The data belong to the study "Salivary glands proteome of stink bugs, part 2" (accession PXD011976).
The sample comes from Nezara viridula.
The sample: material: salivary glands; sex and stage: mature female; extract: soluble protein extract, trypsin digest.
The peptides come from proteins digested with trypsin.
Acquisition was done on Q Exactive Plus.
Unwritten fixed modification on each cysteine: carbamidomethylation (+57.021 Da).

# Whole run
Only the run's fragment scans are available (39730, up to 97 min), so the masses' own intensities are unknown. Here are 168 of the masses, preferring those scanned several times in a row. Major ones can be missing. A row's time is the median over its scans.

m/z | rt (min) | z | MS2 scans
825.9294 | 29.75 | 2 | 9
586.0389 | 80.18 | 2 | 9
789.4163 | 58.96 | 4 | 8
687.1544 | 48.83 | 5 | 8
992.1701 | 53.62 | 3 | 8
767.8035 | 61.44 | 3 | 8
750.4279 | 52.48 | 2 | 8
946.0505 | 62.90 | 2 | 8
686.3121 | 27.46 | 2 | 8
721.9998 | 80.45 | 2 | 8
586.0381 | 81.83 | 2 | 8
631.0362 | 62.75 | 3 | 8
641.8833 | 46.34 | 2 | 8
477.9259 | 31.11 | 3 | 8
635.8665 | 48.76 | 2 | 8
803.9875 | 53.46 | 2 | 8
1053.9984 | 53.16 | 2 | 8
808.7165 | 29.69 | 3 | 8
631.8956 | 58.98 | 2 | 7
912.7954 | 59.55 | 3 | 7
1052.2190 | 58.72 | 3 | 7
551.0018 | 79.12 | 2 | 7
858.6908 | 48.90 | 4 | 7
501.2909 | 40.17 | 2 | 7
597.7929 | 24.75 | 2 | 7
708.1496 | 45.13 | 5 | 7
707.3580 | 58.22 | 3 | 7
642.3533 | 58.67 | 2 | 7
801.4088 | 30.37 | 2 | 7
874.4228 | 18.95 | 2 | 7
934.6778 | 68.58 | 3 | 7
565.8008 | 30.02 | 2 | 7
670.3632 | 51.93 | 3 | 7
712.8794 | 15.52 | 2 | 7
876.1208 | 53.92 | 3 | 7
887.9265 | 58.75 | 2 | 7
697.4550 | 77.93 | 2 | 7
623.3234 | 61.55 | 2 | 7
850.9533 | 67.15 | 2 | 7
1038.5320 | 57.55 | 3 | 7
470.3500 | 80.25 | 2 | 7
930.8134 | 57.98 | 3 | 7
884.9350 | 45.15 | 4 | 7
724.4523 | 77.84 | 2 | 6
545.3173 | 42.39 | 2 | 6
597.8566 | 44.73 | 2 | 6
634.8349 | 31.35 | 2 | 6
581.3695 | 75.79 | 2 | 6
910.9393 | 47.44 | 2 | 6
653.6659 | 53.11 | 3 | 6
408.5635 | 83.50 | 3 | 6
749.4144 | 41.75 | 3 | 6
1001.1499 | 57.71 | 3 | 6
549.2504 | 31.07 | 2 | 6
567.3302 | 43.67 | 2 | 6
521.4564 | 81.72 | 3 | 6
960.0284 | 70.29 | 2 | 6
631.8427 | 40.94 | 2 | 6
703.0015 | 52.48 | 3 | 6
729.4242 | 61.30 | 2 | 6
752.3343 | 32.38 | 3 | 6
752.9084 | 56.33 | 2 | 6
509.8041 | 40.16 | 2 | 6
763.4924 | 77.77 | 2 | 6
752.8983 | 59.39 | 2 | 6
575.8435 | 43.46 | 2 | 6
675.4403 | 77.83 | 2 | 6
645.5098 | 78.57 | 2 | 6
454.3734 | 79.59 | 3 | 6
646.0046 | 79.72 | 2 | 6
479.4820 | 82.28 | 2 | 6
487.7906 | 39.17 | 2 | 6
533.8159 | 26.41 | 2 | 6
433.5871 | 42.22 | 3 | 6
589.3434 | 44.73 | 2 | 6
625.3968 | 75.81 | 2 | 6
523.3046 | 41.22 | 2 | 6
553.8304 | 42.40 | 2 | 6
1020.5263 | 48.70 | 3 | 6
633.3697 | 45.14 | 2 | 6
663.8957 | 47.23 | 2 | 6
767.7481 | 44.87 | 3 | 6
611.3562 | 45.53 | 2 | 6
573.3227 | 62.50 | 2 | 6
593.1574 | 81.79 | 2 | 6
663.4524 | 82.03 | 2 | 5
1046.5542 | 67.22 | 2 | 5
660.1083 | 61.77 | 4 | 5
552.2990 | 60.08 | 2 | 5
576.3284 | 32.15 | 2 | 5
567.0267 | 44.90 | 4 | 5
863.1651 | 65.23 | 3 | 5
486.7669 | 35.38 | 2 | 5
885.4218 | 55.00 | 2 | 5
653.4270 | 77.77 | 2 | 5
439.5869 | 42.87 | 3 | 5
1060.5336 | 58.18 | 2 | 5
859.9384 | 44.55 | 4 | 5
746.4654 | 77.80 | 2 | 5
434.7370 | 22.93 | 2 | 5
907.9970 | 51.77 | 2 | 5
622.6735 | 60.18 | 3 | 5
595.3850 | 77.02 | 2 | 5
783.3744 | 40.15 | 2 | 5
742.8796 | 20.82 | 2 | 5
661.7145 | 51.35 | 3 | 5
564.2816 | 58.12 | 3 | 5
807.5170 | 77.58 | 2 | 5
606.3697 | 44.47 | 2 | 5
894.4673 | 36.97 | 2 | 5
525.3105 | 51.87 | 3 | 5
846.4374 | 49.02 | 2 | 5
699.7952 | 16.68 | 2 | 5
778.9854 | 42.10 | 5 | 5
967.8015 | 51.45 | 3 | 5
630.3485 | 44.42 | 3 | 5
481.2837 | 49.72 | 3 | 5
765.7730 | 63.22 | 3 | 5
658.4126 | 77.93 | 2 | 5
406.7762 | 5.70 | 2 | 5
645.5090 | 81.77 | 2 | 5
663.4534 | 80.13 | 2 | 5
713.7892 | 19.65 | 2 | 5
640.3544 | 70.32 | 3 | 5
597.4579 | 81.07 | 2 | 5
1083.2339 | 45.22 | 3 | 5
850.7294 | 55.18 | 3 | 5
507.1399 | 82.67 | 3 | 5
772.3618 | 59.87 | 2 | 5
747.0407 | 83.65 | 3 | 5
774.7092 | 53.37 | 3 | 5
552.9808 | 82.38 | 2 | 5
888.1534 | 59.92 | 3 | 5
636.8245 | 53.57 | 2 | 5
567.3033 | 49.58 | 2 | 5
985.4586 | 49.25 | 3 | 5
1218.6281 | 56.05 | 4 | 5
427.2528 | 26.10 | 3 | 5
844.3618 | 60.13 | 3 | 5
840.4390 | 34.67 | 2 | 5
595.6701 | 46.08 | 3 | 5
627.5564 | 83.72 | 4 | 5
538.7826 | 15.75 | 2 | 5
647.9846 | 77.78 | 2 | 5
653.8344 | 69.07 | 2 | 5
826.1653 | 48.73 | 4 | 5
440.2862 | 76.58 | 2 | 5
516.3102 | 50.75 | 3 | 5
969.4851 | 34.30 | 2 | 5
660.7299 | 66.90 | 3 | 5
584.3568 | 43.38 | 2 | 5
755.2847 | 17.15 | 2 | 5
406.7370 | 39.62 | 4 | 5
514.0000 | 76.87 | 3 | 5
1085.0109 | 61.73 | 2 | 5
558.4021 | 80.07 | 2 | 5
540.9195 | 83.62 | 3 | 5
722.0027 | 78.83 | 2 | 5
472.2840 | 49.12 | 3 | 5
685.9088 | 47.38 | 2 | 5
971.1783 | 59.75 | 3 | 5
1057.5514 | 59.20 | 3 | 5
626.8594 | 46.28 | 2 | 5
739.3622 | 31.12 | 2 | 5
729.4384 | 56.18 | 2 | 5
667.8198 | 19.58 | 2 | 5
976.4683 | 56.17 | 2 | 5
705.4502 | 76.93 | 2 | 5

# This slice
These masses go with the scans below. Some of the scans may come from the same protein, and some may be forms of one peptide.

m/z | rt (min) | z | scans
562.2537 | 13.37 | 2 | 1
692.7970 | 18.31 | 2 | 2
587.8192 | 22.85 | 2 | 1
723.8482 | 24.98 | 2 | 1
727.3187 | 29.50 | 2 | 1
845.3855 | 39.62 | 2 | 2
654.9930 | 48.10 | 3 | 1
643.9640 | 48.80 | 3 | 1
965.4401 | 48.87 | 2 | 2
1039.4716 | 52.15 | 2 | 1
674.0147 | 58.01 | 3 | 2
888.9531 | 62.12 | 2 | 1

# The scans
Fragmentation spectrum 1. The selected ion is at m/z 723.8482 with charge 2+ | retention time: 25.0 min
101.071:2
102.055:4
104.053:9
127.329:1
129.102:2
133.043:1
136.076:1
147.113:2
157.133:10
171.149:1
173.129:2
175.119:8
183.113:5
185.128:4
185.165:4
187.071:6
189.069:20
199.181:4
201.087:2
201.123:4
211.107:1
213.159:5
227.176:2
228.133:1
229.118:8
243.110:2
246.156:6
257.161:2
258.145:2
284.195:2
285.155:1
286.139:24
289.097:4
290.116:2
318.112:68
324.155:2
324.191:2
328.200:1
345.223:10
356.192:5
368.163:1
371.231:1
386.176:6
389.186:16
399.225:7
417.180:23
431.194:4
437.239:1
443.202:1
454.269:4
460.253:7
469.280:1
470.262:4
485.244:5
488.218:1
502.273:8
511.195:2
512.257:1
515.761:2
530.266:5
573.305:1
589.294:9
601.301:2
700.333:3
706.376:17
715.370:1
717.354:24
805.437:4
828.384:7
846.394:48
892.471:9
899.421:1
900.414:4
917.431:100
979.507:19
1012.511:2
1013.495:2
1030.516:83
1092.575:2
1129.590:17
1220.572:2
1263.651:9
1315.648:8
Peak identities:
175.119,y1
246.156,y2
345.223,y3
460.253,y4
589.294,y5
717.354,y6
846.394,y7
917.431,y8
1030.516,y9
515.761,y9++
1129.590,y10
1315.648,y12
189.069,b2
318.112,b3
417.180,b4
530.266,b5
601.301,b6
328.200,y3-NH3
828.384,y7-H2O
899.421,y8-H2O
1012.511,y9-H2O
1013.495,y9-NH3
512.257,b5-H2O
290.116,a3
389.186,a4
573.305,a6
157.133,internal LA-CO
185.128,internal LA
185.165,internal VL-CO
187.071,internal GE
201.087,internal AE
201.123,internal EV-CO
211.107,internal EV-H2O
213.159,internal VL
229.118,internal EV
284.195,internal VLA
286.139,internal GEV
399.225,internal GEVL
101.071,Q immonium
102.055,E immonium
104.053,M immonium
Peptide: MGEVLAEQEDVAR (99%)

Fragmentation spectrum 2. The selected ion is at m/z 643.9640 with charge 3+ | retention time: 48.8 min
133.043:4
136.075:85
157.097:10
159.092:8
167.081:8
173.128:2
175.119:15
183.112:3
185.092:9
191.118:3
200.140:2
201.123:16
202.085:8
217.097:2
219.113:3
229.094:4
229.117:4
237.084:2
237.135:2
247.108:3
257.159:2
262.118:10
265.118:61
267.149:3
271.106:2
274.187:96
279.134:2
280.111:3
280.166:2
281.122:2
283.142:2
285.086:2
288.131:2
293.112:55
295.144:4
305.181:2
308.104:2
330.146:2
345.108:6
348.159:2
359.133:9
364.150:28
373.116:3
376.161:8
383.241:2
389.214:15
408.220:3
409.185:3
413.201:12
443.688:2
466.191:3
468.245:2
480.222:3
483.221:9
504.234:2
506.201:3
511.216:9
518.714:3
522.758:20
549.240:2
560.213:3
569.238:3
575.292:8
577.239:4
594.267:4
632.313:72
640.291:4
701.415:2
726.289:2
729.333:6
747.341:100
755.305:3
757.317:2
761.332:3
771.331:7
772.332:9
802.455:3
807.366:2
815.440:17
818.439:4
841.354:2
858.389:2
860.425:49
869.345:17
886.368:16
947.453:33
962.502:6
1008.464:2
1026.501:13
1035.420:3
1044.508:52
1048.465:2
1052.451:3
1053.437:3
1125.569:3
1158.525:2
Peak identities:
175.119,y1
274.187,y2
389.214,y3
575.292,y4
632.313,y5
747.341,y6
860.425,y7
947.453,y8
1044.508,y9
522.758,y9++
293.112,b2
364.150,b3
511.216,b4
772.332,b6
886.368,b7
257.159,y2-NH3
729.333,y6-H2O
1026.501,y9-H2O
755.305,b6-NH3
869.345,b7-NH3
1052.451,b9-H2O
1053.437,b9-NH3
265.118,a2
483.221,a4
157.097,internal PS-CO
167.081,internal PS-H2O
173.128,internal SI-CO
183.112,internal SI-H2O
185.092,internal PS
191.118,internal AF-CO
201.123,internal SI
219.113,internal AF
229.094,internal NN
229.117,internal ID
262.118,internal FN
267.149,internal FF-CO
295.144,internal FF
359.133,internal DGW
376.161,internal FNN
409.185,internal FFN
413.201,internal PSID
480.222,internal AFFN
136.075,Y immonium
159.092,W immonium
Peptide: YEAFFNNPSIDGWDVR (99%)

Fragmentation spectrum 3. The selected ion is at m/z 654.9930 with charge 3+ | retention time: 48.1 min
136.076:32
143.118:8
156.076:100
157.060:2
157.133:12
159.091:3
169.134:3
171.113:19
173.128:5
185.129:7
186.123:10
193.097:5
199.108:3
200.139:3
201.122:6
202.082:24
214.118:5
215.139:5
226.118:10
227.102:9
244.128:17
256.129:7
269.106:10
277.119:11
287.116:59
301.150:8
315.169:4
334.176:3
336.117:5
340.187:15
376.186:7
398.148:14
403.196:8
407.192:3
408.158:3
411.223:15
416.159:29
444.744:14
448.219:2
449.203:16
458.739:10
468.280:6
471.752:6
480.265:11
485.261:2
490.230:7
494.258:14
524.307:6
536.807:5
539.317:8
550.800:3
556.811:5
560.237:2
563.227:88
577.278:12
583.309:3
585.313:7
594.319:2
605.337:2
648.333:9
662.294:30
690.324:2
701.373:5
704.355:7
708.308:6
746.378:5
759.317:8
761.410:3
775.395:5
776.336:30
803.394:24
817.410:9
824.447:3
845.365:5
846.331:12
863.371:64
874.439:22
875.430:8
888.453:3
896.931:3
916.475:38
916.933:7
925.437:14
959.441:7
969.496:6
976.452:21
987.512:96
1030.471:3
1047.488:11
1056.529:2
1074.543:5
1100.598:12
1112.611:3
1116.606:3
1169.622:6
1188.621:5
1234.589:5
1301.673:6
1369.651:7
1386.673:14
Peak identities:
156.076,y1
287.116,y2
416.159,y3
563.227,y4
662.294,y5
776.336,y6
863.371,y7
976.452,y8
1047.488,y9
1386.673,y12
896.931,y15++
925.437,y16++
171.113,b2
334.176,b3
449.203,b4
803.394,b7
916.475,b8
458.739,b8++
987.512,b9
494.258,b9++
1100.598,b10
550.800,b10++
594.319,b11++
1301.673,b12
269.106,y2-H2O
398.148,y3-H2O
759.317,y6-NH3
845.365,y7-H2O
1030.471,y9-NH3
1369.651,y12-NH3
916.933,y16-NH3++
969.496,b9-H2O
1169.622,b11-H2O
585.313,b11-H2O++
143.118,a2
775.395,a7
157.133,internal LA-CO
173.128,internal LS-CO
185.129,internal LA
186.123,internal NV-CO
199.108,internal PE-CO
201.122,internal LS
202.082,internal SN
214.118,internal NV
227.102,internal PE
244.128,internal DK
277.119,internal FE
301.150,internal SNV
336.117,internal GYD
340.187,internal PEL
376.186,internal VFE
407.192,internal YDK
408.158,internal FEM
411.223,internal PELA
448.219,internal SNVF
468.280,internal KPEL
490.230,internal NVFE
524.307,internal PELAL
136.076,Y immonium
Peptide: LGYDKPELALSNVFEMH (99%)

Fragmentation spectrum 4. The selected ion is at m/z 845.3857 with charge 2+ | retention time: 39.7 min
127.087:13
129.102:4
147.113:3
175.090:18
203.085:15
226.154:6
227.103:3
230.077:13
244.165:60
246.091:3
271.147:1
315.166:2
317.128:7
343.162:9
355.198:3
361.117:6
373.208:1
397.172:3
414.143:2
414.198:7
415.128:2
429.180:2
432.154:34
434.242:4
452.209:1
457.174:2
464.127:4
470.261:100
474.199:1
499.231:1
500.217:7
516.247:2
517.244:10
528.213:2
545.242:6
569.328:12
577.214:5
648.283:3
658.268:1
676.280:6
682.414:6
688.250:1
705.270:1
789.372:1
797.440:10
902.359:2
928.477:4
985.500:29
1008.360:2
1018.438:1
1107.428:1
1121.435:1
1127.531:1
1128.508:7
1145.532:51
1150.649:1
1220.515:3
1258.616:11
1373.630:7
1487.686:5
Peak identities:
147.113,y1
244.165,y2
373.208,y3
470.261,y4
569.328,y5
682.414,y6
797.440,y7
928.477,y8
985.500,y9
1145.532,y10
1258.616,y11
1487.686,y13
203.085,b2
317.128,b3
432.154,b4
545.242,b5
705.270,b6
1008.360,b9
1121.435,b10
1220.515,b11
129.102,y1-H2O
226.154,y2-H2O
355.198,y3-H2O
1127.531,y10-H2O
1128.508,y10-NH3
414.143,b4-H2O
415.128,b4-NH3
528.213,b5-NH3
175.090,a2
517.244,a5
227.103,internal PE
230.077,internal ND
246.091,internal MN
343.162,internal NDI
361.117,internal MND
464.127,internal CGMD
474.199,internal MNDI
Peptide: AMNDICGMDLVPEPK (99%)

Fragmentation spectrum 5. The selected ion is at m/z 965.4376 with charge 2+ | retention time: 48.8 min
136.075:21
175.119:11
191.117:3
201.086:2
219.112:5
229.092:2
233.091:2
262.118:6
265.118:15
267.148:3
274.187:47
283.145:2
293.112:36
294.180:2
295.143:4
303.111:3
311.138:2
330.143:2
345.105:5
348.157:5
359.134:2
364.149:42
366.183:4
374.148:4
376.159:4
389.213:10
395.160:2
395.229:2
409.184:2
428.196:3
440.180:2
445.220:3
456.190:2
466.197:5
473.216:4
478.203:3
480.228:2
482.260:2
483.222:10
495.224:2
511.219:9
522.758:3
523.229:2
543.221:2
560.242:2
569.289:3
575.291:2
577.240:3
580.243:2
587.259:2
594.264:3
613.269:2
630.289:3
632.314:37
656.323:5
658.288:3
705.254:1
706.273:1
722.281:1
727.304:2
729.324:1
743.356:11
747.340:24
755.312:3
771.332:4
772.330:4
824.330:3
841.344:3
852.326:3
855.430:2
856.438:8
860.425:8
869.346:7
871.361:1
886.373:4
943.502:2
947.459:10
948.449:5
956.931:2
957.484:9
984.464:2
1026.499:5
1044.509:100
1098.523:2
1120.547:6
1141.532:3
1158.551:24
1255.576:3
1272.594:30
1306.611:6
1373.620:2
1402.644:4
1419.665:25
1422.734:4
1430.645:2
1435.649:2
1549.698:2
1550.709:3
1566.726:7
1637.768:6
Same neutral mass as scan 2, in a different charge state and at about the same time. Shared peaks include scan 2's y3, y4, y5, y6, y7, y8, y9 and y9++.
Peak identities:
175.119,y1
274.187,y2
389.213,y3
575.291,y4
632.314,y5
747.340,y6
860.425,y7
947.459,y8
1044.509,y9
522.758,y9++
1158.551,y10
1272.594,y11
1419.665,y12
1566.726,y13
1637.768,y14
293.112,b2
364.149,b3
511.219,b4
658.288,b5
772.330,b6
886.373,b7
729.324,y6-H2O
1026.499,y9-H2O
1141.532,y10-NH3
1255.576,y11-NH3
1402.644,y12-NH3
1549.698,y13-NH3
869.346,b7-NH3
265.118,a2
483.222,a4
630.289,a5
956.931,prec-NH3++
191.117,internal AF-CO
201.086,internal EA
219.112,internal AF
229.092,internal NN
262.118,internal FN
267.148,internal FF-CO
295.143,internal FF
330.143,internal EAF-H2O
348.157,internal EAF
359.134,internal DGW
366.183,internal AFF
376.159,internal FNN
409.184,internal FFN
473.216,internal FNNP
495.224,internal EAFF
523.229,internal FFNN
136.075,Y immonium
1550.709,y13-NH3 M+1
Peptide: YEAFFNNPSIDGWDVR (99%)

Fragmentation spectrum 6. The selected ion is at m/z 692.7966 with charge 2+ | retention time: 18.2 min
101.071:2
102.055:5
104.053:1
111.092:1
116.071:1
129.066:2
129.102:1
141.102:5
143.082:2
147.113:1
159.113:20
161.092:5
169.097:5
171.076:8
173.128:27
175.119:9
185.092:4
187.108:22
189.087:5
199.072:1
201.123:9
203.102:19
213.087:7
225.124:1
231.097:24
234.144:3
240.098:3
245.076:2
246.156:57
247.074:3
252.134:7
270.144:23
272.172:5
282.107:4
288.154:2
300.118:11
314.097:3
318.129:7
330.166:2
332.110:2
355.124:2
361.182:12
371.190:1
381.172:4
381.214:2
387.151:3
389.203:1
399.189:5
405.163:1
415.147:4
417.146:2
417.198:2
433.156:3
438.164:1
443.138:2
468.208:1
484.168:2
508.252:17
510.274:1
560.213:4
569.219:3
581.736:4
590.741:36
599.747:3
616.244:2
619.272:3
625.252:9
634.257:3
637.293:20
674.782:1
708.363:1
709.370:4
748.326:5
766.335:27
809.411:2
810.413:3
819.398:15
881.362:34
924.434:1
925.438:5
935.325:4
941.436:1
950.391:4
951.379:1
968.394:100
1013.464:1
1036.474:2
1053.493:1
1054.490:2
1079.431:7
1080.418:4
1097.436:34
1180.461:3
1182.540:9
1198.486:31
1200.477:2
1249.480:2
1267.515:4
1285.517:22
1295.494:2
Peak identities:
175.119,y1
246.156,y2
361.182,y3
508.252,y4
637.293,y5
766.335,y6
881.362,y7
968.394,y8
1097.436,y9
1198.486,y10
599.747,y10++
1285.517,y11
187.108,b2
288.154,b3
417.198,b4
748.326,y6-H2O
950.391,y8-H2O
1079.431,y9-H2O
1080.418,y9-NH3
590.741,y10-H2O++
1267.515,y11-H2O
634.257,y11-H2O++
169.097,b2-H2O
270.144,b3-H2O
399.189,b4-H2O
159.113,a2
389.203,a4
161.092,internal ST-CO
171.076,internal ST-H2O
189.087,internal ST
203.102,internal TE-CO
213.087,internal TE-H2O
231.097,internal TE
245.076,internal DE
300.118,internal STE-H2O
314.097,internal ESD-H2O
318.129,internal STE
332.110,internal ESD
405.163,internal STES
433.156,internal TESD
102.055,E immonium
Peptide: VSTESDEEFDAR (99%)

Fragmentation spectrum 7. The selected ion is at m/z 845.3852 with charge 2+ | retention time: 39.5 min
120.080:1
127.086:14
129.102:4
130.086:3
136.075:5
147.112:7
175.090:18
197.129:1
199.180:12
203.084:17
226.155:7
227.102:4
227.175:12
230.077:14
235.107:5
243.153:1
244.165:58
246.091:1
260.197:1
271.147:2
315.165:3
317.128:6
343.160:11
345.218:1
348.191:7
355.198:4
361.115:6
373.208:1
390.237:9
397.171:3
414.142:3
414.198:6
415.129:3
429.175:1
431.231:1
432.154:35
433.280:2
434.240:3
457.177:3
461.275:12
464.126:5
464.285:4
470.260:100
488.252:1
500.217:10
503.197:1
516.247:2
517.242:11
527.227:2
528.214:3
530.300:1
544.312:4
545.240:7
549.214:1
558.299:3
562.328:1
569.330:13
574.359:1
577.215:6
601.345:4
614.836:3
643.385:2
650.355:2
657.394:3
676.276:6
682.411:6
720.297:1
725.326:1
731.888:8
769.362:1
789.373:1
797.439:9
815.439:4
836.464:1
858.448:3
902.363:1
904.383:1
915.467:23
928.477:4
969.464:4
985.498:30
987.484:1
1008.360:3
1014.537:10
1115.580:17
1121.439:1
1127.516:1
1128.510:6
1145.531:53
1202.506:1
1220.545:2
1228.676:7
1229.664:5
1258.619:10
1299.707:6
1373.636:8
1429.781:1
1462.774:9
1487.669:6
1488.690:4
The same precursor as scan 4 and at about the same time. Recurring here: scan 4's y5, y6, y7, y8, y9, y10, y11 and y13.
Peak identities:
147.112,y1
244.165,y2
373.208,y3
470.260,y4
569.330,y5
682.411,y6
797.439,y7
928.477,y8
985.498,y9
1145.531,y10
1258.619,y11
1373.636,y12
1487.669,y13
203.084,b2
317.128,b3
432.154,b4
545.240,b5
1008.360,b9
1121.439,b10
129.102,y1-H2O
130.086,y1-NH3
226.155,y2-H2O
355.198,y3-H2O
1127.516,y10-H2O
1128.510,y10-NH3
414.142,b4-H2O
415.129,b4-NH3
527.227,b5-H2O
528.214,b5-NH3
1202.506,b11-H2O
175.090,a2
517.242,a5
197.129,internal VP
227.102,internal PE
230.077,internal ND
246.091,internal MN
343.160,internal NDI
361.115,internal MND
464.126,internal CGMD
Peptide: AMNDICGMDLVPEPK (99%)

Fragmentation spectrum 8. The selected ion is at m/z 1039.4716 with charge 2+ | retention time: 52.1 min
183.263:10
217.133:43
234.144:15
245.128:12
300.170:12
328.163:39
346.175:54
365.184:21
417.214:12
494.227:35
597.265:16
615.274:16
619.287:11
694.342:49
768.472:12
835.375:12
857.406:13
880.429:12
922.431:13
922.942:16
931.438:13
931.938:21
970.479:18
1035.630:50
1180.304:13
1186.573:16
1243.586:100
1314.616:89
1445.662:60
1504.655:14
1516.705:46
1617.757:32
Peak identities:
234.144,y2
365.184,y3
494.227,y4
694.342,y6
857.406,y7
1186.573,y10
1243.586,y11
1314.616,y12
1445.662,y13
1516.705,y14
1617.757,y15
931.438,y17++
922.431,y17-H2O++
615.274,b6-H2O
217.133,internal PF-CO
245.128,internal PF
328.163,internal TPF-H2O
346.175,internal TPF
417.214,internal PFTA
619.287,internal PFTAMA
931.938,y17++ M+1
Peptide: DTPFTAMAGSEIYSLEMSK (99%)

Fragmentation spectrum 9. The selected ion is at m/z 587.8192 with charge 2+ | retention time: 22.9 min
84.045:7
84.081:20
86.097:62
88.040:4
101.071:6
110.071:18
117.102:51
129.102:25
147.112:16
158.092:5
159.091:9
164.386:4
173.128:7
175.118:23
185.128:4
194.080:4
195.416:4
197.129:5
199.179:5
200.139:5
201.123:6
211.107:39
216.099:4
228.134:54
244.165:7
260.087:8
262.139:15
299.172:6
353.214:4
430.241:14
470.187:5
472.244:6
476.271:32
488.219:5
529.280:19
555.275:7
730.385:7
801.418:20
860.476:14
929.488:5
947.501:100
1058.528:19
Peak identities:
147.112,y1
262.139,y2
476.271,y4
860.476,y8
947.501,y9
228.134,b2
129.102,y1-H2O
929.488,y9-H2O
1058.528,y10-NH3
529.280,y10-H2O++
211.107,b2-NH3
470.187,b5-NH3
200.139,a2
216.099,internal QS
260.087,internal SGD
84.045,Q-NH3 immonium
84.081,K-NH3 immonium
86.097,L/I immonium
88.040,D immonium
101.071,Q immonium
Peptide: VQSGDVITIDK (90%)

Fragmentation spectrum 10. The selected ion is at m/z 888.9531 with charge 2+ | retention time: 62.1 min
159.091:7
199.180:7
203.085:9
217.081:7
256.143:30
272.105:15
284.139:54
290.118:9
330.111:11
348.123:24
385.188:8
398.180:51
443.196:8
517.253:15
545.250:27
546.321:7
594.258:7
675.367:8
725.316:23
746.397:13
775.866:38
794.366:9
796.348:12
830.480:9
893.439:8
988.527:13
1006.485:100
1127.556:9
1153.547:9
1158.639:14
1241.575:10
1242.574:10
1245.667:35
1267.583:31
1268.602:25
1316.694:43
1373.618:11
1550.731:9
Peak identities:
546.321,y5
675.367,y6
746.397,y7
988.527,y9
1158.639,y11
1245.667,y12
1316.694,y13
217.081,b2
348.123,b3
330.111,b3-H2O
443.196,b4-H2O
Peptide: ESMIASGIELAESLAQK (99%)

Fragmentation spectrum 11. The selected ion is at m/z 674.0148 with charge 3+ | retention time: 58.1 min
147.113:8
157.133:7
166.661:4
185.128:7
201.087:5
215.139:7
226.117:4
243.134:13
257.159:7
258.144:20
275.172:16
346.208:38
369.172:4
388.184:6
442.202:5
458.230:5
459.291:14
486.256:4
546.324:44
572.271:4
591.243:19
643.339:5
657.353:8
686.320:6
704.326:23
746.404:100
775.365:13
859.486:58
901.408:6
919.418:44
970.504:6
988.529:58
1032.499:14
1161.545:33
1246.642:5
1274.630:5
Compared with scan 10, the neutral mass is about 243.13 Da heavier. Recurring here: that scan's y5, y7 and y9. Shifted by that mass: that scan's b3 to 591.243 (b5 here).
Peak identities:
147.113,y1
275.172,y2
346.208,y3
459.291,y4
546.324,y5
746.404,y7
859.486,y8
988.529,y9
591.243,b5
704.326,b6
775.365,b7
388.184,b7++
919.418,b9
1032.499,b10
1161.545,b11
1274.630,b12
257.159,y2-H2O
258.144,y2-NH3
657.353,y6-H2O
486.256,y9-NH3++
226.117,b2-H2O
686.320,b6-H2O
901.408,b9-H2O
572.271,b11-H2O++
157.133,internal IA-CO
185.128,internal IA
201.087,internal AE
215.139,internal IE-CO
243.134,internal IE
Peptide: DKESMIASGIELAESLAQK (99%)

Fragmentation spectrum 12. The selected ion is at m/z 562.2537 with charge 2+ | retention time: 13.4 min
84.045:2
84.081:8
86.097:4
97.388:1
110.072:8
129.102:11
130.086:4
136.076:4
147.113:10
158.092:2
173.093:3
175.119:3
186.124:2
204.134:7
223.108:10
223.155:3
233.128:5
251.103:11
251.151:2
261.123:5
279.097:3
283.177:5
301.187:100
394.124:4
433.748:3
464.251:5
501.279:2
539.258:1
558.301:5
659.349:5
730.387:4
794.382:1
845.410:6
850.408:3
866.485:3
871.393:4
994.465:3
Peak identities:
175.119,y1
501.279,y4
558.301,y5
659.349,y6
730.387,y7
845.410,y8
279.097,b2
394.124,b3
158.092,y1-NH3
251.103,a2
84.045,Q-NH3 immonium
136.076,Y immonium
Peptide: DYDATGPQTR (99%)

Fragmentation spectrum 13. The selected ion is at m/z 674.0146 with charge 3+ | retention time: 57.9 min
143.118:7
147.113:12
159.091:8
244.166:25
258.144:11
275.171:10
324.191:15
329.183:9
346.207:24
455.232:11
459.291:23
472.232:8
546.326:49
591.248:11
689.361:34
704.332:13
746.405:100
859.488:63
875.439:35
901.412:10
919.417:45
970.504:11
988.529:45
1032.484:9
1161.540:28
The same precursor as scan 11 and at about the same time. Shared peaks include that scan's y1, y2, y3, y4, y5, y7, y8 and y9.
Peak identities:
147.113,y1
275.171,y2
346.207,y3
459.291,y4
546.326,y5
746.405,y7
859.488,y8
988.529,y9
591.248,b5
704.332,b6
919.417,b9
1161.540,b11
258.144,y2-NH3
329.183,y3-NH3
970.504,y9-H2O
901.412,b9-H2O
Peptide: DKESMIASGIELAESLAQK (99%)

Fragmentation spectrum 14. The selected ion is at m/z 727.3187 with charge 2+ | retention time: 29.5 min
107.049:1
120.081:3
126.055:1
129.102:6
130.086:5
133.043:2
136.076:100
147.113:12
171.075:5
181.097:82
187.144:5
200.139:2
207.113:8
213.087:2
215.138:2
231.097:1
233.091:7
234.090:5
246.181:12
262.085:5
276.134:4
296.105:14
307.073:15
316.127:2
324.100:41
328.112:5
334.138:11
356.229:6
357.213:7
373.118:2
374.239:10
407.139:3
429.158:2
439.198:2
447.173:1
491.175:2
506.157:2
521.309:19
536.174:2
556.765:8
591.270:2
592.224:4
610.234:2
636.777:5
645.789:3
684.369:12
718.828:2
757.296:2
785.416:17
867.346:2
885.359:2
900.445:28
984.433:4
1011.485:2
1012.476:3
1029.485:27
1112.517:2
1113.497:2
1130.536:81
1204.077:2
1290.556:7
Peak identities:
147.113,y1
246.181,y2
374.239,y3
521.309,y4
684.369,y5
785.416,y6
900.445,y7
1029.485,y8
1130.536,y9
1290.556,y10
645.789,y10++
324.100,b2
129.102,y1-H2O
130.086,y1-NH3
356.229,y3-H2O
357.213,y3-NH3
1011.485,y8-H2O
1112.517,y9-H2O
1113.497,y9-NH3
556.765,y9-H2O++
636.777,y10-H2O++
407.139,b3-H2O
536.174,b4-H2O
296.105,a2
213.087,internal TE-H2O
231.097,internal TE
234.090,internal CT-CO
262.085,internal CT
276.134,internal FQ
439.198,internal YFQ
447.173,internal TEDT
506.157,internal CTED
120.081,F immonium
133.043,C(cam) immonium
136.076,Y immonium
Peptide: YCTEDTYFQVK (99%)

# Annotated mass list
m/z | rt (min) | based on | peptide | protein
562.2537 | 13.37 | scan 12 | DYDATGPQTR | RuvB-like helicase (A0A9P0MNV1)
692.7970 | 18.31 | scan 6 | VSTESDEEFDAR | Cytochrome c oxidase subunit 5A, mitochondrial (A0A9P0GZU0)
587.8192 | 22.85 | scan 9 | VQSGDVITIDK | RuvB-like helicase (A0A9P0MNV1)
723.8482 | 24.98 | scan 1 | MGEVLAEQEDVAR | Uncharacterized protein (A0A9P0H982)
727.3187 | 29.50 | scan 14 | YCTEDTYFQVK | Uncharacterized protein (A0A9P0H982)
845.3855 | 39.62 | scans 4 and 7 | AMNDICGMDLVPEPK | Cytochrome c oxidase subunit 5A, mitochondrial (A0A9P0GZU0)
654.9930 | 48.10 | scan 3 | LGYDKPELALSNVFEMH | Cytochrome c oxidase subunit 5A, mitochondrial (A0A9P0GZU0)
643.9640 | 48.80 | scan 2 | YEAFFNNPSIDGWDVR | Cytochrome c oxidase subunit 5A, mitochondrial (A0A9P0GZU0)
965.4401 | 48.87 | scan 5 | YEAFFNNPSIDGWDVR | Cytochrome c oxidase subunit 5A, mitochondrial (A0A9P0GZU0)
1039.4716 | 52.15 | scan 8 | DTPFTAMAGSEIYSLEMSK | RuvB-like helicase (A0A9P0MNV1)
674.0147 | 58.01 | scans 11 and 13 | DKESMIASGIELAESLAQK | Uncharacterized protein (A0A9P0H982)
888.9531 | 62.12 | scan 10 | ESMIASGIELAESLAQK | Uncharacterized protein (A0A9P0H982)

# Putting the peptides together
- Scans 1, 10, 11, 13 and 14: 4 peptides of Uncharacterized protein (NEZAVI_LOCUS7512, A0A9P0H982). These scans cover residues 106-118, 167-177 and 230-248 of its 325 residues.
- Scans 2, 3, 4, 5, 6 and 7: 4 peptides of Cytochrome c oxidase subunit 5A, mitochondrial (NEZAVI_LOCUS4396, A0A9P0GZU0). These scans cover residues 31-58, 60-74 and 133-149 of its 149 residues.
- Scans 8, 9 and 12: 3 peptides of RuvB-like helicase (NEZAVI_LOCUS8938, A0A9P0MNV1). These scans cover residues 96-114, 186-196 and 213-222 of its 466 residues.